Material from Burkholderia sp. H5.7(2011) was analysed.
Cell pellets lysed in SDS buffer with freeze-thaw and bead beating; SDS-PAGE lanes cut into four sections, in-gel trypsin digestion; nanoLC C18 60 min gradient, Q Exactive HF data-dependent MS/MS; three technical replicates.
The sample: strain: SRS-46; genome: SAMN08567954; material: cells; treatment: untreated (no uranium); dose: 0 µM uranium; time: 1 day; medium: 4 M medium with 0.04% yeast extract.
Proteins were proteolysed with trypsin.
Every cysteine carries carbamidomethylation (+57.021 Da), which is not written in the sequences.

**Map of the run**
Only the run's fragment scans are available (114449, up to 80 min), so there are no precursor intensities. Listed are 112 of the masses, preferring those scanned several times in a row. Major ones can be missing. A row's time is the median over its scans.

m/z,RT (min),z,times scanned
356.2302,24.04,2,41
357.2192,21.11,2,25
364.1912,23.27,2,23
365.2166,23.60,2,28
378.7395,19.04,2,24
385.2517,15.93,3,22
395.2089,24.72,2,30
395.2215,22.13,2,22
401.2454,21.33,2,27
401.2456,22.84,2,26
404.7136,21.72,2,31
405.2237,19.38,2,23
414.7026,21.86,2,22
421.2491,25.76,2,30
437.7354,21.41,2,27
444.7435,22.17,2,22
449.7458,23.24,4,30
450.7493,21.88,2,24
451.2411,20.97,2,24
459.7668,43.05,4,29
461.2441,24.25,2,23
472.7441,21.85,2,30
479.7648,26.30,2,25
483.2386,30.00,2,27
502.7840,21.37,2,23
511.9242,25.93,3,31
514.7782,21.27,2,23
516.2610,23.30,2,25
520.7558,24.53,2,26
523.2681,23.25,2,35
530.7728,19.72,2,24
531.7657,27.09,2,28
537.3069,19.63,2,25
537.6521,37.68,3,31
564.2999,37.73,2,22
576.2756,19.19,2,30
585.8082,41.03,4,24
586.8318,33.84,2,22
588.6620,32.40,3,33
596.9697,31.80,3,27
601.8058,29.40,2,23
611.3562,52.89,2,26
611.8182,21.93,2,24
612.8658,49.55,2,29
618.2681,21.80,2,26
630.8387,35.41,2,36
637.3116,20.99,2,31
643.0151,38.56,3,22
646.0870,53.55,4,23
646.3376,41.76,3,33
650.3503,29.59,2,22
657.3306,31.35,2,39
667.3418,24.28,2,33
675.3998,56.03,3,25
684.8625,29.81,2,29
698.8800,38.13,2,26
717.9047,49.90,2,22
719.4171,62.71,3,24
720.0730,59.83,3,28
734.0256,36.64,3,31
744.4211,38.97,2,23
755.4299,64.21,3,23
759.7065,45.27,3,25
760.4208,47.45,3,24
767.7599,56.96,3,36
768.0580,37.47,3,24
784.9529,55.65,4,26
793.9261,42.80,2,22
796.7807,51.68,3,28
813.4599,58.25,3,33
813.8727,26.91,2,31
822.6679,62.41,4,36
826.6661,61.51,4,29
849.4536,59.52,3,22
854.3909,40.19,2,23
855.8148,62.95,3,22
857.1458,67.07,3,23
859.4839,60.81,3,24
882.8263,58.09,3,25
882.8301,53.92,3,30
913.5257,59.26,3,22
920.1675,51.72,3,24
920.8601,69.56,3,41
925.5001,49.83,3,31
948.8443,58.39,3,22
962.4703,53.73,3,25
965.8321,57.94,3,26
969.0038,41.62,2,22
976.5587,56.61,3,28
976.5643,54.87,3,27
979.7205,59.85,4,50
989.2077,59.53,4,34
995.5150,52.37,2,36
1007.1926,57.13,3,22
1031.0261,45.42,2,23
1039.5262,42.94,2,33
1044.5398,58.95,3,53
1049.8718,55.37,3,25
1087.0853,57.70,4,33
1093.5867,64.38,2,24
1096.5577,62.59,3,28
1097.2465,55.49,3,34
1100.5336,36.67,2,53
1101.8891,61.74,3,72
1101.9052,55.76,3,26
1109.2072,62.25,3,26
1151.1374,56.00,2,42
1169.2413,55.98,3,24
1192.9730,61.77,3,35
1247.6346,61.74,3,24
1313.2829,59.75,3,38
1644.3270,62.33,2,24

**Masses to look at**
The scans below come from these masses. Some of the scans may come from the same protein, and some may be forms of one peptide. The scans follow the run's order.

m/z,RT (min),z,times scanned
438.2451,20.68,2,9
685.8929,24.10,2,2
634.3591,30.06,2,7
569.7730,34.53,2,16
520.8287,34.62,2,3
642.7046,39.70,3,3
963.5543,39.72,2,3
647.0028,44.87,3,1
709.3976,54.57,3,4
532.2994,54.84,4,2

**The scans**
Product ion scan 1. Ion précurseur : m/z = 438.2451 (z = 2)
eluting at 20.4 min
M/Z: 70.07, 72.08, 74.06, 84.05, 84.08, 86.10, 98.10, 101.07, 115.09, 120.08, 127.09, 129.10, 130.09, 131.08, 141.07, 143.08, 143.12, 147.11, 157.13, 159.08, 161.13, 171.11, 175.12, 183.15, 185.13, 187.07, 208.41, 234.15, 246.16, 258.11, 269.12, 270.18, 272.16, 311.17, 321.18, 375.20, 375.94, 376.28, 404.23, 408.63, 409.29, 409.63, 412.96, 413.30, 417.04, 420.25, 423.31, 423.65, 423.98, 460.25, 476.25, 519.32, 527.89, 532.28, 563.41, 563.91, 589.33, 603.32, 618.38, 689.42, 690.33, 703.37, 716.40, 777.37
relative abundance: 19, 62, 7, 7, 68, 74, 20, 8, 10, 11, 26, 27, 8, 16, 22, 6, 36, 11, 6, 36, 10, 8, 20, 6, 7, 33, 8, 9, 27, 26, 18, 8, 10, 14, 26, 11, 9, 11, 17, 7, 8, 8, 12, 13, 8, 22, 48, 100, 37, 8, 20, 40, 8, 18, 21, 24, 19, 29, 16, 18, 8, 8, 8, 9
Ions assigned:
72.08 → imm V
84.08 → imm K-NH3
129.10 → y1-H2O+
130.09 → y1-NH3+
147.11 → y1+
159.08 → a2+
187.07 → b2+
234.15 → y2+
258.11 → b3+
270.18 → int(AVV)
321.18 → y3+
420.25 → y4+
519.32 → y5+
618.38 → y6+
689.42 → y7+
Best candidate: ADAVVVSSK 99%
Protein: ABC transporter (WT26_32545, A0A1B4Q2T0, Burkholderia cepacia)

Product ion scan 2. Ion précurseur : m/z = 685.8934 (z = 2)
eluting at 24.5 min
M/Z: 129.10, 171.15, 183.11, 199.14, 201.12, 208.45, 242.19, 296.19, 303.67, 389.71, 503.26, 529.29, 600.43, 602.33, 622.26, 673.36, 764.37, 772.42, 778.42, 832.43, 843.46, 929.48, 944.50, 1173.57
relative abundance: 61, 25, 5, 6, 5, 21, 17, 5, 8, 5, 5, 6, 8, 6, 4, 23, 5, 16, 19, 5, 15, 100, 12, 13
Ions assigned:
242.19 → b2+
944.50 → y8+
Best candidate: KLGQNKAVEDIR 60%
Protein: Transcriptional regulator (VL15_15980, A0A0J5X0K4, Burkholderia cepacia), if the peptide is right

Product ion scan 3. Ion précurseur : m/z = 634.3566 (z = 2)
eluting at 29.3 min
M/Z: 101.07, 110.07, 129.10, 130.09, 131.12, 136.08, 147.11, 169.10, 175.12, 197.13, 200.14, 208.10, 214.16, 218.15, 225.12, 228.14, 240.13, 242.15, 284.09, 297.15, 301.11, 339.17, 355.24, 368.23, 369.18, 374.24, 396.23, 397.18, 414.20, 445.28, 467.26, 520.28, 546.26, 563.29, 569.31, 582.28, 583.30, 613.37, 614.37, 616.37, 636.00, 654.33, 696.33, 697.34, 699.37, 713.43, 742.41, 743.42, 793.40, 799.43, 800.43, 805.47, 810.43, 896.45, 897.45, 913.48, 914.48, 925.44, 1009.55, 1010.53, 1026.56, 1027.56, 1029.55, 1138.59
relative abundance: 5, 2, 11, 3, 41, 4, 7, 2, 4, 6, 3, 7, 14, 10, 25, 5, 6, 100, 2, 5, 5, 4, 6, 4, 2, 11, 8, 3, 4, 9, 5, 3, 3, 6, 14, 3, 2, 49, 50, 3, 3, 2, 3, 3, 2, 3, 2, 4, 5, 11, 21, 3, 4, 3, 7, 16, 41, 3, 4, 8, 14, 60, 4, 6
Ions assigned:
101.07 → imm Q
129.10 → y1-H2O+
130.09 → y1-NH3+
147.11 → y1+
169.10 → int(PA)
200.14 → y2-H2O+
214.16 → a2+
218.15 → y2+
225.12 → b2-NH3+
228.14 → int(IN)
240.13 → int(PAA)
242.15 → b2+
297.15 → int(PAAG)
301.11 → int(NGE)
355.24 → b3+
369.18 → int(EPAA)
374.24 → y4+
414.20 → int(INGE)
445.28 → y5+
467.26 → int(PAAGVA)
613.37 → y7+
742.41 → y8+
799.43 → y9+
896.45 → y10-NH3+
913.48 → y10+
1026.56 → y11+
Best candidate: IQINGEPAAGVAK 50% or IQLNGEPAAGVAK 50%
Protein: ABC transporter (WT26_32545, A0A1B4Q2T0, Burkholderia cepacia)

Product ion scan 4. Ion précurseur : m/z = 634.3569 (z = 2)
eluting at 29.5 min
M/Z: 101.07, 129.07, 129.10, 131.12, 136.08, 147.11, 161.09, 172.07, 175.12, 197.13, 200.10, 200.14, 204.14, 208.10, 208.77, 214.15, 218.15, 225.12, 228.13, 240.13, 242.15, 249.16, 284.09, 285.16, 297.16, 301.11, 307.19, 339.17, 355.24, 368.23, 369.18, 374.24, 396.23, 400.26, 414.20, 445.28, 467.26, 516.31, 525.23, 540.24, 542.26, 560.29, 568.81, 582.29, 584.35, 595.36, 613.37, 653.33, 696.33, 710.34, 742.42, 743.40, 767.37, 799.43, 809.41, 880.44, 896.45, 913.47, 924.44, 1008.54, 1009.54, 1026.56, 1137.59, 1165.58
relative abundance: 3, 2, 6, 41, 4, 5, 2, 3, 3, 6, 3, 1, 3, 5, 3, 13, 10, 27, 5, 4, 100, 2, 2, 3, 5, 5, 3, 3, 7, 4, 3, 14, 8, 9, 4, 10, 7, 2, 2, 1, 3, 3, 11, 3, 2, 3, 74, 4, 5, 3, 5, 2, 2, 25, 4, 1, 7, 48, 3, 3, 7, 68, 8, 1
Ions assigned:
101.07 → imm Q
129.07 → int(AG)
129.10 → y1-H2O+
147.11 → y1+
172.07 → int(NG)
200.10 → int(AAG)
200.14 → y2-H2O+
214.15 → a2+
218.15 → y2+
225.12 → b2-NH3+
228.13 → int(IN)
240.13 → int(PAA)
242.15 → b2+
285.16 → int(ING)
297.16 → int(PAAG)
301.11 → int(NGE)
307.19 → y7++
355.24 → b3+
369.18 → int(EPAA)
374.24 → y4+
414.20 → int(INGE)
445.28 → y5+
467.26 → int(PAAGVA)
516.31 → y6+
568.81 → y12-H2O++
613.37 → y7+
799.43 → y9+
896.45 → y10-NH3+
913.47 → y10+
1008.54 → y11-H2O+
1009.54 → y11-NH3+
1026.56 → y11+
1137.59 → y12-NH3+
Best candidate: IQINGEPAAGVAK 50% or IQLNGEPAAGVAK 50%
Protein: ABC transporter (WT26_32545, A0A1B4Q2T0, Burkholderia cepacia)

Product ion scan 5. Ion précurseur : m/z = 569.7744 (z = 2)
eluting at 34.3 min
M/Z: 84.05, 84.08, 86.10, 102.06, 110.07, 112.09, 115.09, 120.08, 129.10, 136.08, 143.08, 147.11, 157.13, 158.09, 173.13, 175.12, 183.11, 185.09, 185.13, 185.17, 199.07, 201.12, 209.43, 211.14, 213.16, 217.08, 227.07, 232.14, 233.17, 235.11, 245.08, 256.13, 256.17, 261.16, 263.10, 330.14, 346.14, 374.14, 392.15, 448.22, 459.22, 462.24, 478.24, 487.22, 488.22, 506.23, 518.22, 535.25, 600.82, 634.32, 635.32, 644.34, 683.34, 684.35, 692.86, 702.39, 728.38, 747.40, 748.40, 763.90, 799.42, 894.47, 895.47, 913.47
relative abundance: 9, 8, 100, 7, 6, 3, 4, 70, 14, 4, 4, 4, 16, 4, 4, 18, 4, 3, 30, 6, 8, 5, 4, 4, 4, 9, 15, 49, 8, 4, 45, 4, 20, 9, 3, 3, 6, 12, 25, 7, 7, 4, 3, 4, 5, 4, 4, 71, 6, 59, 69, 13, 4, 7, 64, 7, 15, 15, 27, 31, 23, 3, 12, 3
Ions assigned: none
Best candidate: no reliable match

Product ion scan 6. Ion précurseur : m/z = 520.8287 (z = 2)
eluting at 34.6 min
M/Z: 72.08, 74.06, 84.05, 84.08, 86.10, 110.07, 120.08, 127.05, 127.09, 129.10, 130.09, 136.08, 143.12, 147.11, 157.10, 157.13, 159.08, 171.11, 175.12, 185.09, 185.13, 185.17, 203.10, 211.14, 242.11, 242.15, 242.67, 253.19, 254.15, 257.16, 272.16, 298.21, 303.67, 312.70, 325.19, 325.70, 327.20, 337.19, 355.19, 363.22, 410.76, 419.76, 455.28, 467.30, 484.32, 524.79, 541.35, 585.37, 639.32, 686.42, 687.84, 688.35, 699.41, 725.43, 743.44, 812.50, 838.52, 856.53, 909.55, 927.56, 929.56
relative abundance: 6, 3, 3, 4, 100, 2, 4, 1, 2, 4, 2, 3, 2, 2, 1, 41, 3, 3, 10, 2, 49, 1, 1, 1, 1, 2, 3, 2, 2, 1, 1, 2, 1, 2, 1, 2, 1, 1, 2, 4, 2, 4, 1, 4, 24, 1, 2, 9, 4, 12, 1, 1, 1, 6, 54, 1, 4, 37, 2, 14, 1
Ions assigned:
72.08 → imm V
74.06 → imm T
86.10 → imm L/I
143.12 → int(LG-CO)
157.13 → a2+
159.08 → int(GT)
171.11 → int(LG)
175.12 → y1+
185.09 → int(TT-H2O)
185.13 → b2+
203.10 → int(TT)
211.14 → int(PI)
242.15 → int(ALG)
254.15 → int(LGT-H2O)
257.16 → y2-NH3+
272.16 → int(LGT)
298.21 → b3+
363.22 → y7-H2O++
419.76 → y8-H2O++
455.28 → y9-H2O++
467.30 → y4-NH3+
484.32 → y4+
585.37 → y5+
686.42 → y6+
725.43 → y7-H2O+
743.44 → y7+
838.52 → y8-H2O+
856.53 → y8+
909.55 → y9-H2O+
927.56 → y9+
Best candidate: IALGTTPIVR 99%
Protein: ABC transporter (WT26_32545, A0A1B4Q2T0, Burkholderia cepacia)

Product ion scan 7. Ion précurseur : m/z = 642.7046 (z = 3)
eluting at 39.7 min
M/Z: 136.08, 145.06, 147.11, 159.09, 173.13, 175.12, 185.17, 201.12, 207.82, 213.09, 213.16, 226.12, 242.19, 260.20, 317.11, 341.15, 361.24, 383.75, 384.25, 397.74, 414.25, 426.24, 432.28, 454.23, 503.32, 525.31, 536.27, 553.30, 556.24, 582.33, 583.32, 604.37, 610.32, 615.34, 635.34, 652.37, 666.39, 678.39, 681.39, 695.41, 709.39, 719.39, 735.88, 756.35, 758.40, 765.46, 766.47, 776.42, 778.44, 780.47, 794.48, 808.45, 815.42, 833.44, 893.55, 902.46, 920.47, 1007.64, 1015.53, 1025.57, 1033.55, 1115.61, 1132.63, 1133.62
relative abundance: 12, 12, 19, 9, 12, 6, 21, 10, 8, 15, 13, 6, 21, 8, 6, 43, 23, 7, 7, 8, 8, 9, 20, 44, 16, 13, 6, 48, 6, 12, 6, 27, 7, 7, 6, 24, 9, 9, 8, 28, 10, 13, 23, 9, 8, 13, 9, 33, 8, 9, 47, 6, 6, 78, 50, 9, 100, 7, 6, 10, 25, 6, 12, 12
Ions assigned:
145.06 → int(SG)
147.11 → y1+
173.13 → int(LS-CO)
185.17 → int(LV-CO)
201.12 → int(LS)
213.09 → int(PD)
213.16 → int(LV)
242.19 → b2+
260.20 → y2+
317.11 → int(SGGD)
341.15 → int(PDQ)
361.24 → y3+
397.74 → b7++
432.28 → y4+
454.23 → int(PDQL)
503.32 → y5+
553.30 → int(PDQLV)
582.33 → b5+
604.37 → y6+
652.37 → int(PDQLVV)
678.39 → b6-NH3+
695.41 → b6+
719.39 → y7+
758.40 → y8-H2O+
776.42 → y8+
794.48 → b7+
815.42 → y9-H2O+
833.44 → y9+
893.55 → b8+
902.46 → y10-H2O+
920.47 → y10+
1033.55 → y11+
1132.63 → y12+
1133.62 → y12+ isotope
Best candidate: LKPDQLVVLSGGDTAATIK 99%
Protein: a variant or close relative of ABC transporter (WT26_32545, A0A1B4Q2T0, Burkholderia cepacia)

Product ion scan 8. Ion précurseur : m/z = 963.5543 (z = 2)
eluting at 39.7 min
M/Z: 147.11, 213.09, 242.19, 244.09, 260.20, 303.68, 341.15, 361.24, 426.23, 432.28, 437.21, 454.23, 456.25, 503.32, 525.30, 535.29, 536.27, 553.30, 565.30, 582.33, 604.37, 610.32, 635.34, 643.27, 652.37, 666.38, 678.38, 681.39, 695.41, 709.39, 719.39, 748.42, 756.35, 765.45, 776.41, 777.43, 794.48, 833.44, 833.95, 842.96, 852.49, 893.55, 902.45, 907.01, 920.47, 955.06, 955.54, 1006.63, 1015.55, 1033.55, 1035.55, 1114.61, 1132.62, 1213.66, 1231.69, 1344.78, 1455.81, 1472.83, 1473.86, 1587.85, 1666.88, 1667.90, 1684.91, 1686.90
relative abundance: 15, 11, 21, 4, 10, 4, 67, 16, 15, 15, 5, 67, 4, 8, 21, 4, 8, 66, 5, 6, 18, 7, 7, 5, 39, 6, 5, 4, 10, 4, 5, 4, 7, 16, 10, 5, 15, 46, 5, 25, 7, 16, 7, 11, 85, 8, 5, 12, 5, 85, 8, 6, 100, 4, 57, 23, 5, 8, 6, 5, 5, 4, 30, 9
Same neutral mass as scan 7, in a different charge state and at about the same time. The peaks in common include that scan's y5+, y6+, y7+, y8+, y9+, y10+, y11+ and y12+.
Ions assigned:
147.11 → y1+
213.09 → int(PD)
242.19 → b2+
244.09 → int(DQ)
260.20 → y2+
341.15 → int(PDQ)
361.24 → y3+
432.28 → y4+
454.23 → int(PDQL)
456.25 → int(DQLV)
503.32 → y5+
553.30 → int(PDQLV)
565.30 → b5-NH3+
582.33 → b5+
604.37 → y6+
652.37 → int(PDQLVV)
678.38 → b6-NH3+
695.41 → b6+
719.39 → y7+
776.41 → y8+
794.48 → b7+
833.44 → y9+
833.95 → b17++
842.96 → y17++
893.55 → b8+
907.01 → y18++
920.47 → y10+
1006.63 → b9+
1015.55 → y11-H2O+
1033.55 → y11+
1114.61 → y12-H2O+
1132.62 → y12+
1231.69 → y13+
1344.78 → y14+
1455.81 → y15-NH3+
1472.83 → y15+
1587.85 → y16+
1684.91 → y17+
Best candidate: LKPDQLVVLSGGDTAATIK 99%
Protein: a variant or close relative of ABC transporter (WT26_32545, A0A1B4Q2T0, Burkholderia cepacia)

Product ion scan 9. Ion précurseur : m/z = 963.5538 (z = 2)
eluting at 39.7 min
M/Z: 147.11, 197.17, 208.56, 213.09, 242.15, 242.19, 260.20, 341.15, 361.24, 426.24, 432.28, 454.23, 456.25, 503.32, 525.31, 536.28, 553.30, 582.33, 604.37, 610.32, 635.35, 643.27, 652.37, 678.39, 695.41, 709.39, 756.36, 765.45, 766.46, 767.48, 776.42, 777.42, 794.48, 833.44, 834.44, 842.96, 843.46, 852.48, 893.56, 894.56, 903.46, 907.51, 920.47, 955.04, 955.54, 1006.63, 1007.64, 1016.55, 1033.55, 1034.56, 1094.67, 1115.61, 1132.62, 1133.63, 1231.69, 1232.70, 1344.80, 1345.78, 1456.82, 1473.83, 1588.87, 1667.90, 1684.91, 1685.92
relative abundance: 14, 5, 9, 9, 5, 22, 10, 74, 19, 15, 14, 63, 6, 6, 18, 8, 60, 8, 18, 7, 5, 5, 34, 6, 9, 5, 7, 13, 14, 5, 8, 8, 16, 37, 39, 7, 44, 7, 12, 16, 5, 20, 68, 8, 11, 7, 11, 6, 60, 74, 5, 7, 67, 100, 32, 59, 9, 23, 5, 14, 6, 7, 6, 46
Same precursor as scan 8 and at about the same time. The peaks in common include scan 8's y8+, y9+, y10+, y11+, y12+, y13+, y17+ and y17++.
Ions assigned:
147.11 → y1+
242.19 → b2+
260.20 → y2+
341.15 → int(PDQ)
361.24 → y3+
432.28 → y4+
454.23 → int(PDQL)
456.25 → int(DQLV)
503.32 → y5+
553.30 → int(PDQLV)
582.33 → b5+
604.37 → y6+
652.37 → int(PDQLVV)
678.39 → b6-NH3+
695.41 → b6+
776.42 → y8+
794.48 → b7+
833.44 → y9+
834.44 → y17-NH3++
842.96 → y17++
893.56 → b8+
920.47 → y10+
955.04 → precursor-NH3++
955.54 → precursor-NH3++ isotope
1006.63 → b9+
1033.55 → y11+
1034.56 → y11+ isotope
1132.62 → y12+
1231.69 → y13+
1667.90 → y17-NH3+
1684.91 → y17+
Best candidate: LKPDQLVVLSGGDTAATIK 99%
Protein: a variant or close relative of ABC transporter (WT26_32545, A0A1B4Q2T0, Burkholderia cepacia)

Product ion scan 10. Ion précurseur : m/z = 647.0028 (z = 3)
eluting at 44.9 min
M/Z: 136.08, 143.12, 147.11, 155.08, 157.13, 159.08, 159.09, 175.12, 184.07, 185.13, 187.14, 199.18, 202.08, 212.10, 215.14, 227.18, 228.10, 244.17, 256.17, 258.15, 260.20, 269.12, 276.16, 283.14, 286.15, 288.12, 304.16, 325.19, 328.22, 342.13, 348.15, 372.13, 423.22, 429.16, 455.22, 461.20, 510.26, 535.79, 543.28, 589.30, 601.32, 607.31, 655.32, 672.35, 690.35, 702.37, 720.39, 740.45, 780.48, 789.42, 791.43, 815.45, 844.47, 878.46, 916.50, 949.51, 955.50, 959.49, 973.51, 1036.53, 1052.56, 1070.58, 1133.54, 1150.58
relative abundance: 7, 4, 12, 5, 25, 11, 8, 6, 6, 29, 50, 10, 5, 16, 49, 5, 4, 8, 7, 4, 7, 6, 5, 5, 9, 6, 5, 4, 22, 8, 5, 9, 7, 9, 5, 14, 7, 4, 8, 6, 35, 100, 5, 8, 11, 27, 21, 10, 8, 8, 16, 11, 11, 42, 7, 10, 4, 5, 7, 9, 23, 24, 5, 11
Ions assigned:
147.11 → y1+
157.13 → a2+
159.08 → int(AS)
184.07 → int(NS-H2O)
185.13 → b2+
202.08 → int(NS)
256.17 → b3+
258.15 → y2-H2O+
276.16 → y2+
288.12 → int(SAE)
304.16 → y5++
325.19 → b4-H2O+
348.15 → int(AEF)
423.22 → y3+
461.20 → int(PSFE)
510.26 → y4+
543.28 → b6+
589.30 → y5-H2O+
607.31 → y5+
690.35 → b7+
720.39 → y6+
789.42 → b8+
791.43 → y7+
878.46 → y8+
949.51 → y9+
1036.53 → y10+
1133.54 → y11-NH3+
1150.58 → y11+
Best candidate: LAASAEFVNSASALPSFEK 99%
Protein: ABC transporter (WT26_32545, A0A1B4Q2T0, Burkholderia cepacia)

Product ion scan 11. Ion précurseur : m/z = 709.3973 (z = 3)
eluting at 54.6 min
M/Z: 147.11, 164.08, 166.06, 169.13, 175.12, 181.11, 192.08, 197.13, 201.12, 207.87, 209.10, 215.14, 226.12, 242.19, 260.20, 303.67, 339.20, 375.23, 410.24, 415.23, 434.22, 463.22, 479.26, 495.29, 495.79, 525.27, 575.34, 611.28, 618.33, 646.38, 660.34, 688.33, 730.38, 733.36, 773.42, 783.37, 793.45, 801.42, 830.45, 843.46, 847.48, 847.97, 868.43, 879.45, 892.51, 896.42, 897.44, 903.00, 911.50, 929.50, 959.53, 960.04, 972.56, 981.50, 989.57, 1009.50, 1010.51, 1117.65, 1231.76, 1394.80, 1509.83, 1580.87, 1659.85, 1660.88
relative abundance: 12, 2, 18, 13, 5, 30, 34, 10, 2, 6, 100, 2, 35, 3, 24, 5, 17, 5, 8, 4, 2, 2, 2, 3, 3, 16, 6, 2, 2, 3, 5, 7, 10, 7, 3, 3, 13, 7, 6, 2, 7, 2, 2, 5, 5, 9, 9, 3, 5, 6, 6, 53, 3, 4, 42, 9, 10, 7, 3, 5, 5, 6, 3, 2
Ions assigned:
147.11 → y1+
169.13 → int(PV-CO)
181.11 → a2+
197.13 → int(PV)
201.12 → int(SL)
209.10 → b2+
226.12 → int(PQ)
242.19 → y2-H2O+
260.20 → y2+
339.20 → int(PQI)
375.23 → y3+
410.24 → int(PQIA)
434.22 → b4+
463.22 → int(IADY)
495.29 → y9++
495.79 → y9++ isotope
525.27 → int(PQIAD)
575.34 → y5+
618.33 → b6+
646.38 → y6+
688.33 → int(PQIADY)
733.36 → b7+
793.45 → y7+
868.43 → a8+
892.51 → y8+
896.42 → b8+
959.53 → y17++
989.57 → y9+
1009.50 → b9+
1010.51 → b9+ isotope
1117.65 → y10+
Best candidate: AHPQIADYLKPVFASLDLK 99%
Protein: ABC transporter (WT26_32545, A0A1B4Q2T0, Burkholderia cepacia)

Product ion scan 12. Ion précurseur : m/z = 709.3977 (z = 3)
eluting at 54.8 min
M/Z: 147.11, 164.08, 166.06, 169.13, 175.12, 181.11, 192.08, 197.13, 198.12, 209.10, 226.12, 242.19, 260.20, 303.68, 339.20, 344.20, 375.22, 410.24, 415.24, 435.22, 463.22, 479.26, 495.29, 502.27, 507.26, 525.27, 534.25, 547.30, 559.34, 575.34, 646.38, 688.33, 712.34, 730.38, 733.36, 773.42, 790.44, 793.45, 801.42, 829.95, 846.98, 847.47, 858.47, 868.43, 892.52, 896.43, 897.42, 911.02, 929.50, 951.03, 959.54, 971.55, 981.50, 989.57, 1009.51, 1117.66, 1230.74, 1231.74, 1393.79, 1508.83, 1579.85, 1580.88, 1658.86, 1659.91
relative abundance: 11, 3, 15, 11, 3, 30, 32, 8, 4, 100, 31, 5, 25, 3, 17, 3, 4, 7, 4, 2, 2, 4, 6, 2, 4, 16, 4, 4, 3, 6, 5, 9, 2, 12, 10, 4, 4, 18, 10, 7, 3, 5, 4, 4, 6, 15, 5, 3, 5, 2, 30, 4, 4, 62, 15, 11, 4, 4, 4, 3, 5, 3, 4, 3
The same precursor as scan 11 and at about the same time. The peaks in common include that scan's y5+, y6+, y7+, y8+, y9+, y9++, y10+ and y17++.
Ions assigned:
147.11 → y1+
169.13 → int(PV-CO)
181.11 → a2+
197.13 → int(PV)
198.12 → int(PQ-CO)
209.10 → b2+
226.12 → int(PQ)
242.19 → y2-H2O+
260.20 → y2+
339.20 → int(PQI)
344.20 → int(PVF)
375.22 → y3+
410.24 → int(PQIA)
415.24 → int(PVFA)
463.22 → int(IADY)
495.29 → y9++
502.27 → int(PVFAS)
525.27 → int(PQIAD)
547.30 → b5+
559.34 → y10++
575.34 → y5+
646.38 → y6+
688.33 → int(PQIADY)
733.36 → b7+
790.44 → y14++
793.45 → y7+
846.98 → y15++
847.47 → y15++ isotope
868.43 → a8+
892.52 → y8+
896.43 → b8+
911.02 → y16++
951.03 → y17-NH3++
959.54 → y17++
971.55 → y9-H2O+
989.57 → y9+
1009.51 → b9+
1117.66 → y10+
1230.74 → y11+
1231.74 → y11+ isotope
1393.79 → y12+
1508.83 → y13+
1579.85 → y14+
Best candidate: AHPQIADYLKPVFASLDLK 99%
Protein: ABC transporter (WT26_32545, A0A1B4Q2T0, Burkholderia cepacia)

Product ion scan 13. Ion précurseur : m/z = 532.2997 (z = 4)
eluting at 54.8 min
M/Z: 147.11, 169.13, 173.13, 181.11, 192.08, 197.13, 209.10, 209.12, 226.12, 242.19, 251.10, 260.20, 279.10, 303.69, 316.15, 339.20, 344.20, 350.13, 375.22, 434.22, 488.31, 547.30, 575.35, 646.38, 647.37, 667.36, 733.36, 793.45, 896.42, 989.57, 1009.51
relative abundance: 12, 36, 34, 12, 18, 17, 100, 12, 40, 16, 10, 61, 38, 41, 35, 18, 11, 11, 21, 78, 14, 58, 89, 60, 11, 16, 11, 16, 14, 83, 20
The same neutral mass as scan 11, at another charge and at about the same time. Shared peaks include that scan's b9+, y1+, y2+, y3+, y5+, y6+, y7+ and y9+.
Ions assigned:
147.11 → y1+
169.13 → int(PV-CO)
181.11 → a2+
197.13 → int(PV)
209.10 → b2+
226.12 → int(PQ)
242.19 → y2-H2O+
251.10 → int(DY-CO)
260.20 → y2+
279.10 → int(DY)
316.15 → int(SLD)
339.20 → int(PQI)
344.20 → int(PVF)
350.13 → int(ADY)
375.22 → y3+
434.22 → b4+
488.31 → y4+
547.30 → b5+
575.35 → y5+
646.38 → y6+
667.36 → b12++
733.36 → b7+
793.45 → y7+
896.42 → b8+
989.57 → y9+
1009.51 → b9+
Best candidate: AHPQIADYLKPVFASLDLK 99%
Protein: ABC transporter (WT26_32545, A0A1B4Q2T0, Burkholderia cepacia)

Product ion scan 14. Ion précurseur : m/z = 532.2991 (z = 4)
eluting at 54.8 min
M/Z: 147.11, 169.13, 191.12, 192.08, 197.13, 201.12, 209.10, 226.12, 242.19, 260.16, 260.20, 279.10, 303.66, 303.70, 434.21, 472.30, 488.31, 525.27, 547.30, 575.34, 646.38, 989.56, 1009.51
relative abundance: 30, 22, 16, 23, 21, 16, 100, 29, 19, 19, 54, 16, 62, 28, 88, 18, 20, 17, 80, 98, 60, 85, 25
The same precursor as scan 13 and at about the same time. Shared peaks include scan 13's b5+, b9+, y1+, y2+, y4+, y5+, y6+ and y9+.
Ions assigned:
147.11 → y1+
169.13 → int(PV-CO)
197.13 → int(PV)
201.12 → int(SL)
209.10 → b2+
226.12 → int(PQ)
242.19 → y2-H2O+
260.20 → y2+
279.10 → int(DY)
434.21 → b4+
488.31 → y4+
525.27 → int(PQIAD)
547.30 → b5+
575.34 → y5+
646.38 → y6+
989.56 → y9+
1009.51 → b9+
Best candidate: AHPQIADYLKPVFASLDLK 99%
Protein: ABC transporter (WT26_32545, A0A1B4Q2T0, Burkholderia cepacia)

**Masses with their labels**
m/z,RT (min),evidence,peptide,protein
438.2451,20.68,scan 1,ADAVVVSSK,ABC transporter (A0A1B4Q2T0)
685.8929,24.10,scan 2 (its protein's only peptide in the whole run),KLGQNKAVEDIR (uncertain),"Transcriptional regulator (A0A0J5X0K4), if the peptide is right (rests on one peptide)"
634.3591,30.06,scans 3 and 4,IQINGEPAAGVAK (I or L uncertain),ABC transporter (A0A1B4Q2T0)
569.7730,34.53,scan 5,unknown,-
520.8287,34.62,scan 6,IALGTTPIVR,ABC transporter (A0A1B4Q2T0)
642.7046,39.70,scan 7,LKPDQLVVLSGGDTAATIK,a variant or close relative of ABC transporter (A0A1B4Q2T0)
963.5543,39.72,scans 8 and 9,LKPDQLVVLSGGDTAATIK,a variant or close relative of ABC transporter (A0A1B4Q2T0)
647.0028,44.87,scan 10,LAASAEFVNSASALPSFEK,ABC transporter (A0A1B4Q2T0)
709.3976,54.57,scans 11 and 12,AHPQIADYLKPVFASLDLK,ABC transporter (A0A1B4Q2T0)
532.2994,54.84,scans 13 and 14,AHPQIADYLKPVFASLDLK,ABC transporter (A0A1B4Q2T0)

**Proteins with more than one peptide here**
- Scans 1, 3, 4, 6, 7, 8, 9, 10, 11, 12, 13 and 14: 6 peptides of ABC transporter (WT26_32545, A0A1B4Q2T0, Burkholderia cepacia) or of its close relatives.